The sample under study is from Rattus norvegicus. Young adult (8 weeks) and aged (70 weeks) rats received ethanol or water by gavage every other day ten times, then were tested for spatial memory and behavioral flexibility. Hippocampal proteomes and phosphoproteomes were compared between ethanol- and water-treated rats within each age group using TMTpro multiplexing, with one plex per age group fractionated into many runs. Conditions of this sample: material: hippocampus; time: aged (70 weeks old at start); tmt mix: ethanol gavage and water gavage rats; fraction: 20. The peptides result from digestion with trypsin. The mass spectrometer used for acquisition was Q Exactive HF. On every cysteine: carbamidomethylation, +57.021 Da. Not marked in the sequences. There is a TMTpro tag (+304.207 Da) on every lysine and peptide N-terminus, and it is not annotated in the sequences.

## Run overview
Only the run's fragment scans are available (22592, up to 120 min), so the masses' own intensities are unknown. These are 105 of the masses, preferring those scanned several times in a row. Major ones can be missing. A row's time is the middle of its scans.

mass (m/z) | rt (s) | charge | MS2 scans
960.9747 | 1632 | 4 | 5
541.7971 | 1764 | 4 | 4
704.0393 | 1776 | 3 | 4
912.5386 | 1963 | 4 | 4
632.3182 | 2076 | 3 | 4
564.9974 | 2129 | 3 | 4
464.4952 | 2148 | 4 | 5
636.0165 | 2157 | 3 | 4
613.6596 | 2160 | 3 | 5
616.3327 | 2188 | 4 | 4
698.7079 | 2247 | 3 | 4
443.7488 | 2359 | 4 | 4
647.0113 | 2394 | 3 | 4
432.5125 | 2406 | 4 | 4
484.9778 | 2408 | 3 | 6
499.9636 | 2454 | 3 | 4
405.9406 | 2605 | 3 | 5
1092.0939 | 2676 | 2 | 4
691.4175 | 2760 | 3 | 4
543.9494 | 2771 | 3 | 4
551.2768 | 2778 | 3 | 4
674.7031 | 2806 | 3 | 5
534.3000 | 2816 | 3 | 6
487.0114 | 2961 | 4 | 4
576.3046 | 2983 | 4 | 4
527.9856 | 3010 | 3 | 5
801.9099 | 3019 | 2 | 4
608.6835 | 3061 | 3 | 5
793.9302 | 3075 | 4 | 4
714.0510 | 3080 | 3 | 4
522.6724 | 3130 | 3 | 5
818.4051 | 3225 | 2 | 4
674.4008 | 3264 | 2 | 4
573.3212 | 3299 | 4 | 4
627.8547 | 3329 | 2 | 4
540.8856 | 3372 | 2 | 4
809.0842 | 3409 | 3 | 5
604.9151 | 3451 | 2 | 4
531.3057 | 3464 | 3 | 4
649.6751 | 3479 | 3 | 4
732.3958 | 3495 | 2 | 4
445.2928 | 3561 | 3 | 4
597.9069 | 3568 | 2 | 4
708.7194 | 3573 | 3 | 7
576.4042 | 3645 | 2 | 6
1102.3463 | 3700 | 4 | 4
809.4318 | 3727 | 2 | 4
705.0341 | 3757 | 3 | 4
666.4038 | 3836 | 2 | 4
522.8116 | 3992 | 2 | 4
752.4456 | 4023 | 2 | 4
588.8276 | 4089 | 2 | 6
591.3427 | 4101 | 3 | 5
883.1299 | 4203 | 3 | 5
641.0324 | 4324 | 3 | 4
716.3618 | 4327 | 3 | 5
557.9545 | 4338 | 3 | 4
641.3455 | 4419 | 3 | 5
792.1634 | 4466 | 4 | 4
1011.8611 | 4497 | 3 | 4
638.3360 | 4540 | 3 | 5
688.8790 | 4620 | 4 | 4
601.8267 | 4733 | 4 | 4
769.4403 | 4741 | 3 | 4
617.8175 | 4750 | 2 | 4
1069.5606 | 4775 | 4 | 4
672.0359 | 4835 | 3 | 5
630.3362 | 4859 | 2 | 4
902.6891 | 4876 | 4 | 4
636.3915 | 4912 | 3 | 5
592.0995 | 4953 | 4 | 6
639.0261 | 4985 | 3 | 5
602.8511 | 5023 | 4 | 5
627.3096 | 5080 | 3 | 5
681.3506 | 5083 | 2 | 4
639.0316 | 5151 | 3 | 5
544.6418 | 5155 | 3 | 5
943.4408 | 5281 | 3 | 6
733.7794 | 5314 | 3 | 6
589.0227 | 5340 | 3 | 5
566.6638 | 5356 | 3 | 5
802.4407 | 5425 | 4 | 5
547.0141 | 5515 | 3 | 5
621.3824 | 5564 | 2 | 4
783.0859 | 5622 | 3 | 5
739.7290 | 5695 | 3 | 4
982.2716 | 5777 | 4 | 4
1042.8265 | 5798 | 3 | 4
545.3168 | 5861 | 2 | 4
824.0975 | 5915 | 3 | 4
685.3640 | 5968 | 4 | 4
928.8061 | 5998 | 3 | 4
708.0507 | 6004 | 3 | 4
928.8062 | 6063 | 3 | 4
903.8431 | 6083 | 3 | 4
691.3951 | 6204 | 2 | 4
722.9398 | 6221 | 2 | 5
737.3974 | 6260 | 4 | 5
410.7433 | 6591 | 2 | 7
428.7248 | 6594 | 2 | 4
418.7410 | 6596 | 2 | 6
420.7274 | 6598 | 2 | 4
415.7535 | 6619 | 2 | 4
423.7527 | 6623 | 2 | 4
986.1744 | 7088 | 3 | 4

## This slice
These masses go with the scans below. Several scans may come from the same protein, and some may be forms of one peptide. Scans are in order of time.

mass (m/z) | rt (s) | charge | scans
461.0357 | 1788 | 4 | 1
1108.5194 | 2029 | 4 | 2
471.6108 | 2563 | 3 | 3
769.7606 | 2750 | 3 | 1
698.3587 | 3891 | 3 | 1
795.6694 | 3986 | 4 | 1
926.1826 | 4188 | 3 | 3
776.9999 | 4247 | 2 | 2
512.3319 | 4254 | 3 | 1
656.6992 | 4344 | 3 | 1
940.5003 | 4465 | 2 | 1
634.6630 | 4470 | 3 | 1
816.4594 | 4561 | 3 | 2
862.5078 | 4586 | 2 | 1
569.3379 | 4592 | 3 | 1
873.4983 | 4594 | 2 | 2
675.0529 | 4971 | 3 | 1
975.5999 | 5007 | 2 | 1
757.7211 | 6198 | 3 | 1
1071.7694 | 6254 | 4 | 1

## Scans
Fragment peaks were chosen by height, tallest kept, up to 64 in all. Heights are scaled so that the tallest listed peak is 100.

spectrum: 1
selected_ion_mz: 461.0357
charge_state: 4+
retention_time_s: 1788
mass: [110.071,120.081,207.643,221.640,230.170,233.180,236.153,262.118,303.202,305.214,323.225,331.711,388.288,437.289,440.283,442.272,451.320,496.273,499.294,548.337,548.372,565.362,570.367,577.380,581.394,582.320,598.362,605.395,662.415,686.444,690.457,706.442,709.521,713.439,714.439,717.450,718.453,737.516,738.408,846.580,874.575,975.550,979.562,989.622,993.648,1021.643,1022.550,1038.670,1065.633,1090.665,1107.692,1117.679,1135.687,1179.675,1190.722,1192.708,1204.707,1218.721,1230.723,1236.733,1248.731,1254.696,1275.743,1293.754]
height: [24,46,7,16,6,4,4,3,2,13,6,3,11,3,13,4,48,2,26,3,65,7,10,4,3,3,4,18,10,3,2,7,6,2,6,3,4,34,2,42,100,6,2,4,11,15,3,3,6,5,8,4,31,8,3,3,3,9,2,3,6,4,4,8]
Hits:
  KHFNTGPK (confidence 99%)
Fragment ions:
- immonium H, 110.071
- immonium F, 120.081
- int(FN), 262.118
- y3²⁺, 303.202
- whole tag, 305.214
- y1, 451.320
- y2, 548.372
- y3, 605.395
- y4, 706.442
- a1, 709.521
- b1, 737.516
- a2, 846.580
- b2, 874.575
- a3, 993.648
- b3, 1021.643
- a4, 1107.692
- b4-H2O, 1117.679
- b4, 1135.687
- b5-H2O, 1218.721
- b5, 1236.733
- b6-H2O, 1275.743
- b6, 1293.754

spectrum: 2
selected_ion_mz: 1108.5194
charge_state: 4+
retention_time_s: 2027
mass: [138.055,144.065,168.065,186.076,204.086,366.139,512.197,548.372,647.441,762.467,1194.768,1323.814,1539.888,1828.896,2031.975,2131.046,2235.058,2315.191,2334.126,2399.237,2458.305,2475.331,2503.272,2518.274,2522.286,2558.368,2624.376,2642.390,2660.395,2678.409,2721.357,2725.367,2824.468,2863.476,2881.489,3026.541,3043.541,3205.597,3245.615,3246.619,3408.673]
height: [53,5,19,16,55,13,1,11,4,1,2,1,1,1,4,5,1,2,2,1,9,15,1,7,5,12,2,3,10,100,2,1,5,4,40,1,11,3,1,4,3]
Hits:
  GSCVNNSEEKDVPK with an N-glycan of about 1956 Da, composition not settled (confidence 90%)
Fragment ions:
- HexNAc fragment, 138.055
- HexNAc fragment, 144.065
- HexNAc-2H2O, 168.065
- HexNAc-H2O, 186.076
- HexNAc, 204.086
- HexHexNAc, 366.139
- HexHexNAcFuc, 512.197
- y2, 548.372
- y3, 647.441
- y4, 762.467
- y5, 1194.768
- y6, 1323.814
- y8, 1539.888
- b11, 1828.896
- Y0, 2475.331
- Y1, 2678.409
- Y1+Fuc, 2824.468
- Y2, 2881.489
- Y3, 3043.541
- Y4, 3205.597

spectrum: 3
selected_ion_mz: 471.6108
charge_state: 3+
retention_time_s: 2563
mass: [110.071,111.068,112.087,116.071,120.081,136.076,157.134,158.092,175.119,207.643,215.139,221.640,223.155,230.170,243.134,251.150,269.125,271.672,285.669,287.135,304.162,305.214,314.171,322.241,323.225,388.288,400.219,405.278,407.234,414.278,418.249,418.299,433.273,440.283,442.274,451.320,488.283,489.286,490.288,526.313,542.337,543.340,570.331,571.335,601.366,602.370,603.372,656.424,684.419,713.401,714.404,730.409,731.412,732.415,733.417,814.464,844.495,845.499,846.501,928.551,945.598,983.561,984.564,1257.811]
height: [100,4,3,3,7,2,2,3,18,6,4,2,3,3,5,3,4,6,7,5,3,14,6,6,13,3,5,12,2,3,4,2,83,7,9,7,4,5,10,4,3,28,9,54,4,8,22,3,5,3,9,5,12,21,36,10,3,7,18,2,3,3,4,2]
Hits:
  QHIELALER (confidence 99%)
Fragment ions:
- immonium H, 110.071
- immonium R-NH3, 112.087
- y1-NH3, 158.092
- y1, 175.119
- int(IE-CO), 215.139
- int(HI-CO), 223.155
- int(IE), 243.134
- int(HI), 251.150
- b2²⁺, 285.669
- y2-NH3, 287.135
- y2, 304.162
- whole tag, 305.214
- int(ELA), 314.171
- y3-NH3, 400.219
- a1, 405.278
- b1, 433.273
- y4, 488.283
- a2, 542.337
- b2, 570.331
- y5, 601.366
- y6, 730.409

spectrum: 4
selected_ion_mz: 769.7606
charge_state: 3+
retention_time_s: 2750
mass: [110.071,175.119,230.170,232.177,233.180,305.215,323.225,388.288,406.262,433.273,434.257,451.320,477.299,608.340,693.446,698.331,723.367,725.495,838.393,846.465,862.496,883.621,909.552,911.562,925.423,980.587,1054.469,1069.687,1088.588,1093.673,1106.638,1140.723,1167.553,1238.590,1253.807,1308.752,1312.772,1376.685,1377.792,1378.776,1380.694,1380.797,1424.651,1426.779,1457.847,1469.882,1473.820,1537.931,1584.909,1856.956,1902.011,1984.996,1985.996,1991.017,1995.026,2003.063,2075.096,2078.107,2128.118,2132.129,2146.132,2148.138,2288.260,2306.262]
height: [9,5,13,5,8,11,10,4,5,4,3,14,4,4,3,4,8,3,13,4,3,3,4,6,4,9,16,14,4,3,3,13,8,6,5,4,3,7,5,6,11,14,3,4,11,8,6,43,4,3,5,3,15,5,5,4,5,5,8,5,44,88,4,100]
Hits:
  TAMDN(deam)SEIAGEKK (confidence 99%)
Fragment ions:
- whole tag, 305.215
- b1, 406.262
- y1, 451.320
- b2, 477.299
- b3, 608.340
- b4, 723.367
- b5, 838.393
- y2, 883.621
- b6, 925.423
- b7, 1054.469
- y4, 1069.687
- y5, 1140.723
- b8, 1167.553
- b9, 1238.590
- y6, 1253.807
- b11, 1424.651
- y8, 1469.882
- y9, 1584.909
- b12, 1856.956
- y12, 1902.011

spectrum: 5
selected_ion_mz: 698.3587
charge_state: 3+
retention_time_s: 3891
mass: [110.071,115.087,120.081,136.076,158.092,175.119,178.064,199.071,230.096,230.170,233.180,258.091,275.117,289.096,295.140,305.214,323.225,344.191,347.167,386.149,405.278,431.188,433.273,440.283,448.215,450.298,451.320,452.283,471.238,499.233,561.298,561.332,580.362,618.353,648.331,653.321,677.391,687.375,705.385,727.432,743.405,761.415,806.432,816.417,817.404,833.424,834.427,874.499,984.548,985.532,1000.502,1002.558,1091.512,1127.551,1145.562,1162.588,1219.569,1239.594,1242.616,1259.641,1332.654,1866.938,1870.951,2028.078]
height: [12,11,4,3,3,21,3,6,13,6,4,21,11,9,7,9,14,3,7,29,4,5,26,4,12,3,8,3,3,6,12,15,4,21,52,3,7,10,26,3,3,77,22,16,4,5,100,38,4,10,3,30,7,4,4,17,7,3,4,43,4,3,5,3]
Hits:
  QQGSEPCQILSLTGDR (confidence 99%)
Fragment ions:
- y1-NH3, 158.092
- y1, 175.119
- int(PC-CO), 230.096
- int(PC), 258.091
- int(CQ), 289.096
- whole tag, 305.214
- y3, 347.167
- int(PCQ), 386.149
- a1, 405.278
- y4-NH3, 431.188
- b1, 433.273
- y4, 448.215
- int(PCQI), 499.233
- y5, 561.298
- b2, 561.332
- b3, 618.353
- y6, 648.331
- a4, 677.391
- b4-H2O, 687.375
- b4, 705.385
- y7-H2O, 743.405
- y7, 761.415
- a5, 806.432
- b5-H2O, 816.417
- b5-NH3, 817.404
- b5, 834.427
- y8, 874.499
- y9-H2O, 984.548
- y9-NH3, 985.532
- y9, 1002.558
- b7, 1091.512
- y10-NH3, 1145.562
- y10, 1162.588
- b8, 1219.569
- y11-NH3, 1242.616
- y11, 1259.641
- b9, 1332.654

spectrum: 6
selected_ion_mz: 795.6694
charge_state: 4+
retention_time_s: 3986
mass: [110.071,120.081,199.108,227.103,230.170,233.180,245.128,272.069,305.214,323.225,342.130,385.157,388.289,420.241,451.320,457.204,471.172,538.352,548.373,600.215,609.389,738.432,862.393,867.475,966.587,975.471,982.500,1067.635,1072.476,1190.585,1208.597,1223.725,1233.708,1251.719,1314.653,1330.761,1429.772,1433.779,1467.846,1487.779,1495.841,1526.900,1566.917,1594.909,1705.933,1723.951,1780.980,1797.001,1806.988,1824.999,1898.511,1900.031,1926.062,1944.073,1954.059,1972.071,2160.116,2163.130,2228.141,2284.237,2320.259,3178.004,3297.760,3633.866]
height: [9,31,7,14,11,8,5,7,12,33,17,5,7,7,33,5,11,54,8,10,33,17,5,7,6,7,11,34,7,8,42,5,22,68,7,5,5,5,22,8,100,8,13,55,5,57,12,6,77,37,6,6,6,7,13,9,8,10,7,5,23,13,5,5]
Hits:
  DKNTPSPFVETFPEDEEASK (confidence 99%)
Fragment ions:
- immonium F, 120.081
- int(TP), 199.108
- int(PE), 227.103
- int(PF), 245.128
- whole tag, 305.214
- int(PED), 342.130
- b1, 420.241
- y1, 451.320
- int(PEDE), 471.172
- y2, 538.352
- int(PEDEE), 600.215
- y3, 609.389
- y4, 738.432
- y5, 867.475
- b3, 966.587
- y6, 982.500
- b4, 1067.635
- y8-H2O, 1190.585
- y8, 1208.597
- a6, 1223.725
- b6-H2O, 1233.708
- b6, 1251.719
- b7-H2O, 1330.761
- a8, 1467.846
- b8, 1495.841
- a9, 1566.917
- b9, 1594.909
- b10-H2O, 1705.933
- b10, 1723.951
- a11, 1797.001
- b11-H2O, 1806.988
- b11, 1824.999
- a12, 1944.073
- b12-H2O, 1954.059
- b12, 1972.071

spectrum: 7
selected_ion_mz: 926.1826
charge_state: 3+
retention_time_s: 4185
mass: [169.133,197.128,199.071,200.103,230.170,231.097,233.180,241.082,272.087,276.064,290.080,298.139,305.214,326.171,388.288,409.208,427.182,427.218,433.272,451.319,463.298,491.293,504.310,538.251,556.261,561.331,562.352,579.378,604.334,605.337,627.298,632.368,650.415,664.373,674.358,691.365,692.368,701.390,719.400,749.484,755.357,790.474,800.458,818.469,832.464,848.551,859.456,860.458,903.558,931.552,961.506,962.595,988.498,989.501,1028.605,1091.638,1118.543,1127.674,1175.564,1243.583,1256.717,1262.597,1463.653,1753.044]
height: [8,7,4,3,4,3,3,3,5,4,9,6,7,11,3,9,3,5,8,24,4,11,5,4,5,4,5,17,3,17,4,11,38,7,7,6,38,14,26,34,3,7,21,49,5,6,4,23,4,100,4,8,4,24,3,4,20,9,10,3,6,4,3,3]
Hits:
  QAGASVLPVETEAQENVVAQK (confidence 99%)
Fragment ions:
- int(PV-CO), 169.133
- int(PV), 197.128
- int(AQ), 200.103
- int(ET), 231.097
- whole tag, 305.214
- int(PVE), 326.171
- int(PVET), 427.218
- b1, 433.272
- y1, 451.319
- b2, 504.310
- int(PVETE), 556.261
- b3, 561.331
- y2-NH3, 562.352
- y2, 579.378
- int(PVETEA), 627.298
- b4, 632.368
- y3, 650.415
- b5-H2O, 701.390
- b5, 719.400
- y4, 749.484
- a6, 790.474
- b6-H2O, 800.458
- b6, 818.469
- y5, 848.551
- a7, 903.558
- b7, 931.552
- y6, 962.595
- b8, 1028.605
- y7, 1091.638
- b9, 1127.674
- b10, 1256.717

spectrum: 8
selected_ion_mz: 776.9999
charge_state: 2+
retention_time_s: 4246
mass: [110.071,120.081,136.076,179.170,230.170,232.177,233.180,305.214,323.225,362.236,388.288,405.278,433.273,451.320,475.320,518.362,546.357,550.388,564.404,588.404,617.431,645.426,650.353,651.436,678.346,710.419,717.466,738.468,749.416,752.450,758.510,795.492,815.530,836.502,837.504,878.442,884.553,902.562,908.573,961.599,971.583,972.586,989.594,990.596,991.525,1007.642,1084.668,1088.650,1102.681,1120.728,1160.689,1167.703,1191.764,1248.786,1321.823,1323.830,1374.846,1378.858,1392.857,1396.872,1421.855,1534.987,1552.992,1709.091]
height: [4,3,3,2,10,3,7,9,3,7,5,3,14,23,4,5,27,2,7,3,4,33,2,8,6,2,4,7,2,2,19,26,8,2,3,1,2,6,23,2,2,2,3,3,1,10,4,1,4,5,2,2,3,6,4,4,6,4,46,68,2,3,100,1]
Hits:
  GALVLGSSLK (confidence 99%)
Fragment ions:
- whole tag, 305.214
- b1, 362.236
- a2, 405.278
- b2, 433.273
- y1, 451.320
- a3, 518.362
- b3, 546.357
- y2, 564.404
- a4, 617.431
- b4, 645.426
- y3, 651.436
- y4, 738.468
- b5, 758.510
- y5, 795.492
- b6, 815.530
- b7-H2O, 884.553
- b7, 902.562
- y6, 908.573
- a8, 961.599
- b8-H2O, 971.583
- b8-H2O iso1, 972.586
- b8, 989.594
- b8 iso1, 990.596
- y7, 1007.642
- b9-H2O, 1084.668
- b9, 1102.681
- y8, 1120.728
- y9, 1191.764
- prec, 1552.992

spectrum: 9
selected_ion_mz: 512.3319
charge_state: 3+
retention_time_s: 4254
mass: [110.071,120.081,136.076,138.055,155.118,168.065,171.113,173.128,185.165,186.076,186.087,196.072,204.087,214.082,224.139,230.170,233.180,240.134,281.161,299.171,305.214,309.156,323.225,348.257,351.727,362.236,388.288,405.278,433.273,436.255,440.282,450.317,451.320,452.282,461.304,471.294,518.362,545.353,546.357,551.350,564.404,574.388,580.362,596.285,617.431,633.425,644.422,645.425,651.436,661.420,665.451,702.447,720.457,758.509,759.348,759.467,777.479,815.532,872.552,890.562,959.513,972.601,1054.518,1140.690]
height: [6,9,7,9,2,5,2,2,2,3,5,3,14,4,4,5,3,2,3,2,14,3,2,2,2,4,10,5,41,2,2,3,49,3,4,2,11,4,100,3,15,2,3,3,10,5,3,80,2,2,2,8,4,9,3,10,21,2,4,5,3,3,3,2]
Against scan 8, this peptide measures about 18.01 Da lighter. Recurring here: scan 8's b2, b3, b4, b5, b6, y1, y2 and y3. Shifted by that mass: scan 8's y4 to 720.457, y5 to 777.479, y6 to 890.562.
Hits:
  GALVLGS(-h2o)SLK (confidence 65%)
  GALVLGSS(-h2o)LK (confidence 25%)
Fragment ions (first sequence):
- int(LG), 171.113
- int(GS(-h2o)S-H2O), 196.072
- int(GS(-h2o)S), 214.082
- int(LGS(-h2o)), 240.134
- whole tag, 305.214
- y4-H2O²⁺, 351.727
- b1, 362.236
- a2, 405.278
- b2, 433.273
- y1, 451.320
- a3, 518.362
- b3, 546.357
- y2, 564.404
- a4, 617.431
- y3-H2O, 633.425
- b4, 645.425
- y3, 651.436
- y4-H2O, 702.447
- y4, 720.457
- b5, 758.509
- y5-H2O, 759.467
- y5, 777.479
- b6, 815.532
- y6-H2O, 872.552
- y6, 890.562
- y7-NH3, 972.601

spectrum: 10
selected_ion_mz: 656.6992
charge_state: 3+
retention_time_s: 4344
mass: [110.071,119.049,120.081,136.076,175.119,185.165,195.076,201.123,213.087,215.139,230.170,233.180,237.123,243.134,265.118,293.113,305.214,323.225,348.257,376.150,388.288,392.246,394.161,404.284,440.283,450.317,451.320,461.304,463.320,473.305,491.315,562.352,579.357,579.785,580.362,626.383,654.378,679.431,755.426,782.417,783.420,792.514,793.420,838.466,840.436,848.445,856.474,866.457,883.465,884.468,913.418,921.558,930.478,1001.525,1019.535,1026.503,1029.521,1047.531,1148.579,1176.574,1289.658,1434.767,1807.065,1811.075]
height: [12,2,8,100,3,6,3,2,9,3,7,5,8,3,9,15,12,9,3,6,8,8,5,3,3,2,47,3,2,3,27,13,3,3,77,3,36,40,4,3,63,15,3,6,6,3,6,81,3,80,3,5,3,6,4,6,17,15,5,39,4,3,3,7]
Hits:
  SVYETYELVEK (confidence 99%)
Fragment ions:
- immonium Y, 136.076
- int(EL-CO), 215.139
- int(TY-CO), 237.123
- int(EL), 243.134
- int(TY), 265.118
- int(YE), 293.113
- whole tag, 305.214
- int(YET-H2O), 376.150
- b1, 392.246
- int(YET), 394.161
- y1, 451.320
- a2, 463.320
- b2-H2O, 473.305
- b2, 491.315
- y2-H2O, 562.352
- y2, 580.362
- a3, 626.383
- b3, 654.378
- y3, 679.431
- a4, 755.426
- b4, 783.420
- y4, 792.514
- a5, 856.474
- b5-H2O, 866.457
- b5, 884.468
- y5, 921.558
- a6, 1019.535
- b6-H2O, 1029.521
- b6, 1047.531
- a7, 1148.579
- b7, 1176.574
- b8, 1289.658

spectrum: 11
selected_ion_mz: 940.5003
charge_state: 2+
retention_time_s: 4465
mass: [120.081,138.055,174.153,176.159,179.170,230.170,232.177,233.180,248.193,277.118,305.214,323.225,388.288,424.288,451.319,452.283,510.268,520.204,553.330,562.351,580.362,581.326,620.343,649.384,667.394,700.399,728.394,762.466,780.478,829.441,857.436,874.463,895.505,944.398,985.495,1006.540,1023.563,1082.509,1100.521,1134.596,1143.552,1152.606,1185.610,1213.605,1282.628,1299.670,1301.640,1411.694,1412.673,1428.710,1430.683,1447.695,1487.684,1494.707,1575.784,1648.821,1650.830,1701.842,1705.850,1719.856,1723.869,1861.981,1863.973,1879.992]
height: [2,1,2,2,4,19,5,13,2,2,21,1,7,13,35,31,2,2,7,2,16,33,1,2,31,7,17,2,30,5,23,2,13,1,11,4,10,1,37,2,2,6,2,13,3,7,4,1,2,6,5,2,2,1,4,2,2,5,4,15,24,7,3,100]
Hits:
  FEFEQDLSEK (confidence 99%)
Fragment ions:
- immonium F, 120.081
- int(EF), 277.118
- whole tag, 305.214
- a1, 424.288
- y1, 451.319
- b1, 452.283
- int(FEQD), 520.204
- a2, 553.330
- y2-H2O, 562.351
- y2, 580.362
- b2, 581.326
- y3-H2O, 649.384
- y3, 667.394
- a3, 700.399
- b3, 728.394
- y4-H2O, 762.466
- y4, 780.478
- a4, 829.441
- b4, 857.436
- y5, 895.505
- b5, 985.495
- y6-NH3, 1006.540
- y6, 1023.563
- b6-H2O, 1082.509
- b6, 1100.521
- y7-H2O, 1134.596
- y7, 1152.606
- a7, 1185.610
- b7, 1213.605
- b8-H2O, 1282.628
- y8, 1299.670
- y9, 1428.710
- prec, 1879.992

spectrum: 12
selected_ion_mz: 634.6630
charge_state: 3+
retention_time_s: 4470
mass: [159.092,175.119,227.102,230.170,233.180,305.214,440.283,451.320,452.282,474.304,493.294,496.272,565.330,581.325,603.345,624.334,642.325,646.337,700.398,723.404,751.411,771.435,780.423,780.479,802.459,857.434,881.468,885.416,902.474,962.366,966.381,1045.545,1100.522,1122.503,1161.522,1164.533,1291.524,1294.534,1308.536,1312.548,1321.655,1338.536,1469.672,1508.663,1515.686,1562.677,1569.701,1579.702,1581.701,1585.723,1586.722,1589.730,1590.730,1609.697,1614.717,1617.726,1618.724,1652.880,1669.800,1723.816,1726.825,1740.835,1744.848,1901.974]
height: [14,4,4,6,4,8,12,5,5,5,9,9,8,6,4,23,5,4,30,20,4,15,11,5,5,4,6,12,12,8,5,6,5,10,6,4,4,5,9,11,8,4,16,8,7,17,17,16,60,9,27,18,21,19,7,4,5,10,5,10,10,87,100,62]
Hits:
  FEFEQDLSEK plus a sodium ion in place of a proton (+21.982 Da), site not determined (confidence 40%)
  something unlisted (confidence 60%)
Fragment ions:
- whole tag, 305.214
- y1, 451.320
- b1, 452.282
- b2, 581.325
- a3, 700.398
- y4, 780.479
- b4, 857.434
- y6, 1045.545
- b6, 1122.503
- y8, 1321.655
- prec, 1901.974

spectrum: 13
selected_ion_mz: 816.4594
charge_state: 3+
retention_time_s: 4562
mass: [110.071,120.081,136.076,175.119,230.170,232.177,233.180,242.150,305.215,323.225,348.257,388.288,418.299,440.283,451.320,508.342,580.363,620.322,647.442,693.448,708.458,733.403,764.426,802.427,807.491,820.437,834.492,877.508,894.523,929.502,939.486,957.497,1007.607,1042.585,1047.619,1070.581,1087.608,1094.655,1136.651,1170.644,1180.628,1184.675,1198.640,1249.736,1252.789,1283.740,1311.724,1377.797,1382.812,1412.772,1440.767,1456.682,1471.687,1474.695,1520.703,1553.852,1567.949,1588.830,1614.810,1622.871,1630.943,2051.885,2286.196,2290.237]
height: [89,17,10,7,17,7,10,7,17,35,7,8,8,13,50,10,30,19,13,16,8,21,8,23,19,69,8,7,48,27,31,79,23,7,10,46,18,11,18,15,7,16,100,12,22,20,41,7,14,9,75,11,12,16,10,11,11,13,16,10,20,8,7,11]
Hits:
  EGEISHLQLEISNLEK (confidence 99%)
Fragment ions:
- immonium H, 110.071
- int(LQ), 242.150
- whole tag, 305.215
- y1, 451.320
- y2, 580.363
- b3, 620.322
- y3, 693.448
- b4, 733.403
- b5-H2O, 802.427
- y4, 807.491
- b5, 820.437
- y5, 894.523
- a6, 929.502
- b6-H2O, 939.486
- b6, 957.497
- y6, 1007.607
- a7, 1042.585
- b7, 1070.581
- y7, 1136.651
- a8, 1170.644
- b8-H2O, 1180.628
- b8, 1198.640
- y8, 1249.736
- b9, 1311.724
- y9, 1377.797
- a10, 1412.772
- b10, 1440.767
- b11, 1553.852
- b12-H2O, 1622.871

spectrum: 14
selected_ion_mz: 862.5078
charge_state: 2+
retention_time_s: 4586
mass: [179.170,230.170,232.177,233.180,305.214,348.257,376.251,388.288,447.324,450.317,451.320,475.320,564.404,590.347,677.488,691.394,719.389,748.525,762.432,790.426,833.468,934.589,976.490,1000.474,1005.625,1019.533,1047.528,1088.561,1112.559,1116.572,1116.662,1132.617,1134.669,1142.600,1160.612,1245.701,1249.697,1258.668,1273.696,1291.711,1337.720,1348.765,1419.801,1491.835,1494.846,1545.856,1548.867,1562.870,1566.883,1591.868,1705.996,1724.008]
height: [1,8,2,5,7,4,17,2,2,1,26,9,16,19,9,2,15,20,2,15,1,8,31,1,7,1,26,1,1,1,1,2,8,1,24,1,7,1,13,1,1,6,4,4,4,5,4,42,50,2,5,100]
Hits:
  AVDEAADALLK (confidence 99%)
Fragment ions:
- whole tag, 305.214
- a1, 348.257
- b1, 376.251
- a2, 447.324
- y1, 451.320
- b2, 475.320
- y2, 564.404
- b3, 590.347
- y3, 677.488
- a4, 691.394
- b4, 719.389
- y4, 748.525
- a5, 762.432
- b5, 790.426
- y6, 934.589
- b7, 976.490
- y7, 1005.625
- a8, 1019.533
- b8, 1047.528
- y8-H2O, 1116.662
- a9, 1132.617
- y8, 1134.669
- b9-H2O, 1142.600
- b9, 1160.612
- a10, 1245.701
- y9, 1249.697
- b10, 1273.696
- y10, 1348.765
- prec, 1724.008

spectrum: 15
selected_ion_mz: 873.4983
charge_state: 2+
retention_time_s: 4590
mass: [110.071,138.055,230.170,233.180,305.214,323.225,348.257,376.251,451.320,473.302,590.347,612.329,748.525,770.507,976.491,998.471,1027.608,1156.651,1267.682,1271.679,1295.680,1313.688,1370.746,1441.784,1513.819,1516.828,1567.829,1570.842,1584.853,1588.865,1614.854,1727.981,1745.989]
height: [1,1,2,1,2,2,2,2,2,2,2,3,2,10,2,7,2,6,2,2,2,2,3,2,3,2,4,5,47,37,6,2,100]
Hits:
  AVDEAADALLK with a sodium ion in place of a proton (+21.982 Da); the site is not settled (confidence 40%)
  something unlisted (confidence 60%)
Fragment ions:
- whole tag, 305.214
- a1, 348.257
- b1, 376.251
- y1, 451.320
- b3, 590.347
- y4, 748.525
- b7, 998.471
- y7, 1027.608
- y8, 1156.651
- a10, 1267.682
- y9, 1271.679
- b10, 1295.680
- y10, 1370.746
- prec, 1745.989

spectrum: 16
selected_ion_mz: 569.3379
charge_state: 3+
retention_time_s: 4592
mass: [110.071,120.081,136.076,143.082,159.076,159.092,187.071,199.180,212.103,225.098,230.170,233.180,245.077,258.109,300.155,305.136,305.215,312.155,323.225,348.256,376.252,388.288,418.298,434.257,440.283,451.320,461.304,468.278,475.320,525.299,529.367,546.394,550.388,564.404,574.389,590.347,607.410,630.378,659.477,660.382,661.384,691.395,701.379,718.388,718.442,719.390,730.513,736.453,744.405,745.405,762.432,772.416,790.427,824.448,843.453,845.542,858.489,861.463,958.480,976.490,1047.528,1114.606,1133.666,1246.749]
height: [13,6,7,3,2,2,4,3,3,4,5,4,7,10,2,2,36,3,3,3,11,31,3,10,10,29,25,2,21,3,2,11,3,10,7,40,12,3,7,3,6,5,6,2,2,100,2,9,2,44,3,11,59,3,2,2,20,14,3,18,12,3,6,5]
Hits: no reliable match

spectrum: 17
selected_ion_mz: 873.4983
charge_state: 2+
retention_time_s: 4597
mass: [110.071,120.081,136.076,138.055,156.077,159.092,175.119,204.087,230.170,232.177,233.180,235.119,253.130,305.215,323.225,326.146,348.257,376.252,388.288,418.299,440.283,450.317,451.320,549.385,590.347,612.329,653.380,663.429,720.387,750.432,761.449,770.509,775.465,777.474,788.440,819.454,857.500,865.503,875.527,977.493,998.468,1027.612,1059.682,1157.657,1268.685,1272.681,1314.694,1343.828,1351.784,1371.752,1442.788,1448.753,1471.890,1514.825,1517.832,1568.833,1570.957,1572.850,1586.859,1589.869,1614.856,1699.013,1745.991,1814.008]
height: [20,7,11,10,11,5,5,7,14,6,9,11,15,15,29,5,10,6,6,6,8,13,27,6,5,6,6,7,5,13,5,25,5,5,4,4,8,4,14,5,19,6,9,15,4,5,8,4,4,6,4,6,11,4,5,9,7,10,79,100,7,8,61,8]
Hits:
  AVDEAADALLK plus a sodium ion in place of a proton (+21.982 Da), site not determined (confidence 40%)
  something unlisted (confidence 60%)
Fragment ions:
- whole tag, 305.215
- a1, 348.257
- b1, 376.252
- y1, 451.320
- b3, 590.347
- b7, 998.468
- y7, 1027.612
- prec, 1745.991

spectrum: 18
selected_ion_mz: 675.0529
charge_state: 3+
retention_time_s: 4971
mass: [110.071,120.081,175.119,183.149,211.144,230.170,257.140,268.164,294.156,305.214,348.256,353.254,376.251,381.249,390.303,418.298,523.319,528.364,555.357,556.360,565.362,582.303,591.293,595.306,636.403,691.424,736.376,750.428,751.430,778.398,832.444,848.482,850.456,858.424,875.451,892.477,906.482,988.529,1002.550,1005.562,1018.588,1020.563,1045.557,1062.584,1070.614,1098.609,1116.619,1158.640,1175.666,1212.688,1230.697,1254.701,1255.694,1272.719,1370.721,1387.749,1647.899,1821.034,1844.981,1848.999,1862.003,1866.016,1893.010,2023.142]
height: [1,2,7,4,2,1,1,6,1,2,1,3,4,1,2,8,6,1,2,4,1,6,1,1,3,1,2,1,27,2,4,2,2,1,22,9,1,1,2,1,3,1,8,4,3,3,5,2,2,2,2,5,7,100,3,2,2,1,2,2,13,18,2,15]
Hits:
  AFIDPLGLPGRPFYR (confidence 99%)
Fragment ions:
- immonium F, 120.081
- y1, 175.119
- int(PL-CO), 183.149
- int(PL), 211.144
- int(PLG), 268.164
- whole tag, 305.214
- a1, 348.256
- b1, 376.251
- int(PLGL), 381.249
- b2, 523.319
- y4, 582.303
- b3, 636.403
- b4, 751.430
- y6-NH3, 778.398
- b5, 848.482
- y7-NH3, 875.451
- y7, 892.477
- y8-NH3, 988.529
- y8, 1005.562
- b7, 1018.588
- y9-NH3, 1045.557
- y9, 1062.584
- y10-NH3, 1158.640
- y10, 1175.666
- y11-NH3, 1255.694
- y11, 1272.719
- y12-NH3, 1370.721
- y12, 1387.749
- y14, 1647.899
- prec, 2023.142

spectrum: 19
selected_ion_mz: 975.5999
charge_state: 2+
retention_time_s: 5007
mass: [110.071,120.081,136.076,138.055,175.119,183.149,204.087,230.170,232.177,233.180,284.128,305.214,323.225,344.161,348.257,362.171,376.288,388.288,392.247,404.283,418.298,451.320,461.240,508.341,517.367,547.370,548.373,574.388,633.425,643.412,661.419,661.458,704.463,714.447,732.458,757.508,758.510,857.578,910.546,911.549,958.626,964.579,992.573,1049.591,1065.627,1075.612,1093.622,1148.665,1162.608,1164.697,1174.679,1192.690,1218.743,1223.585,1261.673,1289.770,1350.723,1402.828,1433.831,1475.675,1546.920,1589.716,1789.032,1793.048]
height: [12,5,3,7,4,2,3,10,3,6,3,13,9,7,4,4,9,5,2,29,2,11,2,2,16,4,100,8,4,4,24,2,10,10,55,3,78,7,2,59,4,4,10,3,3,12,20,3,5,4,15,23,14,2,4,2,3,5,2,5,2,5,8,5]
Hits:
  VLGSAPYTVPLPK (confidence 99%)
Fragment ions:
- immonium Y, 136.076
- whole tag, 305.214
- int(PYT-H2O), 344.161
- int(PYT), 362.171
- a1, 376.288
- b1, 404.283
- y1, 451.320
- int(PYTV), 461.240
- b2, 517.367
- y2, 548.373
- b3, 574.388
- a4, 633.425
- b4-H2O, 643.412
- b4, 661.419
- y3, 661.458
- a5, 704.463
- b5-H2O, 714.447
- b5, 732.458
- y4, 758.510
- y5, 857.578
- y6, 958.626
- a7, 964.579
- b7, 992.573
- a8, 1065.627
- b8-H2O, 1075.612
- b8, 1093.622
- a9, 1164.697
- b9-H2O, 1174.679
- b9, 1192.690
- y8, 1218.743
- y9, 1289.770
- b11, 1402.828
- y11, 1433.831
- y12, 1546.920

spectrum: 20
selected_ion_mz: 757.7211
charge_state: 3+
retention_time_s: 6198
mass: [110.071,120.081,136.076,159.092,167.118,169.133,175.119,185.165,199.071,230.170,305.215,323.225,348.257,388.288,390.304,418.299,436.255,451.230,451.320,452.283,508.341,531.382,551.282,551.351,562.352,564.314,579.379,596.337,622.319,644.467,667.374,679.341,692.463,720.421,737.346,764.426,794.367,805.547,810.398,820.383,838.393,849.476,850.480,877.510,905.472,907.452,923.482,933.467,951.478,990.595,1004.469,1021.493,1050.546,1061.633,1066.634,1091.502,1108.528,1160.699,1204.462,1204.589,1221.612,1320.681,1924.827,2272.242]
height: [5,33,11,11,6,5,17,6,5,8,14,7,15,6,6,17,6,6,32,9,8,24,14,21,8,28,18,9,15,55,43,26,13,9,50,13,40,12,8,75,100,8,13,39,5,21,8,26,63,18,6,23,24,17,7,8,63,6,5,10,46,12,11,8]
Hits:
  MDADTLVLSNIDDLFER (confidence 99%)
Fragment ions:
- immonium F, 120.081
- y1, 175.119
- whole tag, 305.215
- b1, 436.255
- y3, 451.230
- b2, 551.282
- y4, 564.314
- b3, 622.319
- y5, 679.341
- b4, 737.346
- y6, 794.367
- a5, 810.398
- b5-H2O, 820.383
- b5, 838.393
- y7, 907.452
- a6, 923.482
- b6-H2O, 933.467
- b6, 951.478
- y8-NH3, 1004.469
- y8, 1021.493
- b7, 1050.546
- y9-NH3, 1091.502
- y9, 1108.528
- y10-NH3, 1204.589
- y10, 1221.612
- y11, 1320.681

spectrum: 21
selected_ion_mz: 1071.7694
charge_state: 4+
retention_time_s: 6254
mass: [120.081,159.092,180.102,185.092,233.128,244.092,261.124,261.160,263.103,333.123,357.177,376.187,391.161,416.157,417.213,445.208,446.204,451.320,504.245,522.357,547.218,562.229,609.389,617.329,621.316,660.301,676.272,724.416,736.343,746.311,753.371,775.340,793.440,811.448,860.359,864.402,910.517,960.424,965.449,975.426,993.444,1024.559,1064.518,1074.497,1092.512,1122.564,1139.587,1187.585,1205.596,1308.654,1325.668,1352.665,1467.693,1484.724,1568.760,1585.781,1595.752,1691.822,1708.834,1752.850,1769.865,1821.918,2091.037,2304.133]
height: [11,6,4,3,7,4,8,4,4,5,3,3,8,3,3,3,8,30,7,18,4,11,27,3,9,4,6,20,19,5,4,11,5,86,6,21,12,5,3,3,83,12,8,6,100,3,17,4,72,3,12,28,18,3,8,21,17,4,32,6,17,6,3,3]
Hits:
  GSGDDQEVLFDQILM(ox)GQVDFPSPYWDNVSDSAK (confidence 99%)
Fragment ions:
- immonium F, 120.081
- immonium W, 159.092
- int(PS), 185.092
- int(PY-CO), 233.128
- int(DQ), 244.092
- int(PY), 261.124
- int(LF), 261.160
- int(FD), 263.103
- int(M(ox)GQ), 333.123
- int(QEV), 357.177
- int(LFD), 376.187
- int(FDQ), 391.161
- int(WDN), 416.157
- int(PSPY), 445.208
- int(LM(ox)GQ), 446.204
- y1, 451.320
- int(LFDQ), 504.245
- y2, 522.357
- int(PYWD), 562.229
- y3, 609.389
- b4, 621.316
- int(PYWDN), 676.272
- y4, 724.416
- b5, 736.343
- int(PSPYWD), 746.311
- int(PYWDNV), 775.340
- y5-H2O, 793.440
- y5, 811.448
- b6, 864.402
- y6, 910.517
- a7, 965.449
- b7-H2O, 975.426
- b7, 993.444
- y7, 1024.559
- a8, 1064.518
- b8-H2O, 1074.497
- b8, 1092.512
- y8-NH3, 1122.564
- y8, 1139.587
- b9-H2O, 1187.585
- b9, 1205.596
- y9, 1325.668
- b10, 1352.665
- b11, 1467.693
- y11-NH3, 1568.760
- y11, 1585.781
- b12, 1595.752
- b13-NH3, 1691.822
- b13, 1708.834
- y13-NH3, 1752.850
- y13, 1769.865
- b14, 1821.918
- b19-CH4SO, 2304.133

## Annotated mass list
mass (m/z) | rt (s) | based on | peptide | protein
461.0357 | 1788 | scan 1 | KHFNTGPK | Dclk1
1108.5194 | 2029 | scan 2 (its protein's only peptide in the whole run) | GSCVNNSEEKDVPK carrying about 1956 Da of N-glycan of unsettled composition | Epha4 (rests on one peptide)
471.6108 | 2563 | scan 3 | QHIELALER | Immt
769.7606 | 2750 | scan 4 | TAMDN(deam)SEIAGEKK | Immt
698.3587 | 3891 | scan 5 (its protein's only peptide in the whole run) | QQGSEPCQILSLTGDR | Nup43 (rests on one peptide)
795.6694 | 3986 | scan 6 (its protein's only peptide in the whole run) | DKNTPSPFVETFPEDEEASK | Gclc (rests on one peptide)
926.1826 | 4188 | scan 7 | QAGASVLPVETEAQENVVAQK | Epb41l2
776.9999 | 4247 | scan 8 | GALVLGSSLK | Gyg1
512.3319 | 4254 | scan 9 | GALVLGS(-h2o)SLK (site uncertain) | Gyg1
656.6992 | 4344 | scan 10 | SVYETYELVEK | Folh1
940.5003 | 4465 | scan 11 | FEFEQDLSEK | Immt
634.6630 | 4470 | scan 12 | FEFEQDLSEK plus a sodium ion in place of a proton (+21.982 Da), site not determined (only a guess) | Immt, if the peptide is right
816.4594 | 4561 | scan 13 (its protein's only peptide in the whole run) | EGEISHLQLEISNLEK | Tmf1 (rests on one peptide)
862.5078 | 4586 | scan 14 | AVDEAADALLK | Immt
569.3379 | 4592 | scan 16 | no label | -
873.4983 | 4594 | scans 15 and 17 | AVDEAADALLK plus a sodium ion in place of a proton (+21.982 Da), site not determined (only a guess) | Immt, if the peptide is right
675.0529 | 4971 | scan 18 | AFIDPLGLPGRPFYR | Folh1
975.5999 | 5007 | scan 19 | VLGSAPYTVPLPK | Immt
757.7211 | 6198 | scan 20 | MDADTLVLSNIDDLFER | Gyg1
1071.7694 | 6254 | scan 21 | GSGDDQEVLFDQILM(ox)GQVDFPSPYWDNVSDSAK | Dclk1

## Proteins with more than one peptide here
- Scans 1 and 21: 2 peptides of Serine/threonine-protein kinase DCLK1 (Dclk1, O08875). These scans cover residues 282-314 and 360-367 of its 433 residues.
- Scans 3, 4, 11, 14 and 19: 5 peptides of MICOS complex subunit Mic60 (Immt, Q3KR86). These scans cover residues 89-101, 210-222, 239-249, 380-388 and 459-468 of its 609 residues. Scans 12, 15 and 17 may belong here too.
- Scans 8, 9 and 20: 2 peptides of Glycogenin-1 (Gyg1, O08730). These scans cover residues 18-27 and 101-117 of its 333 residues.
- Scans 10 and 18: 2 peptides of Glutamate carboxypeptidase 2 (Folh1, P70627). These scans cover residues 556-566 and 676-690 of its 752 residues.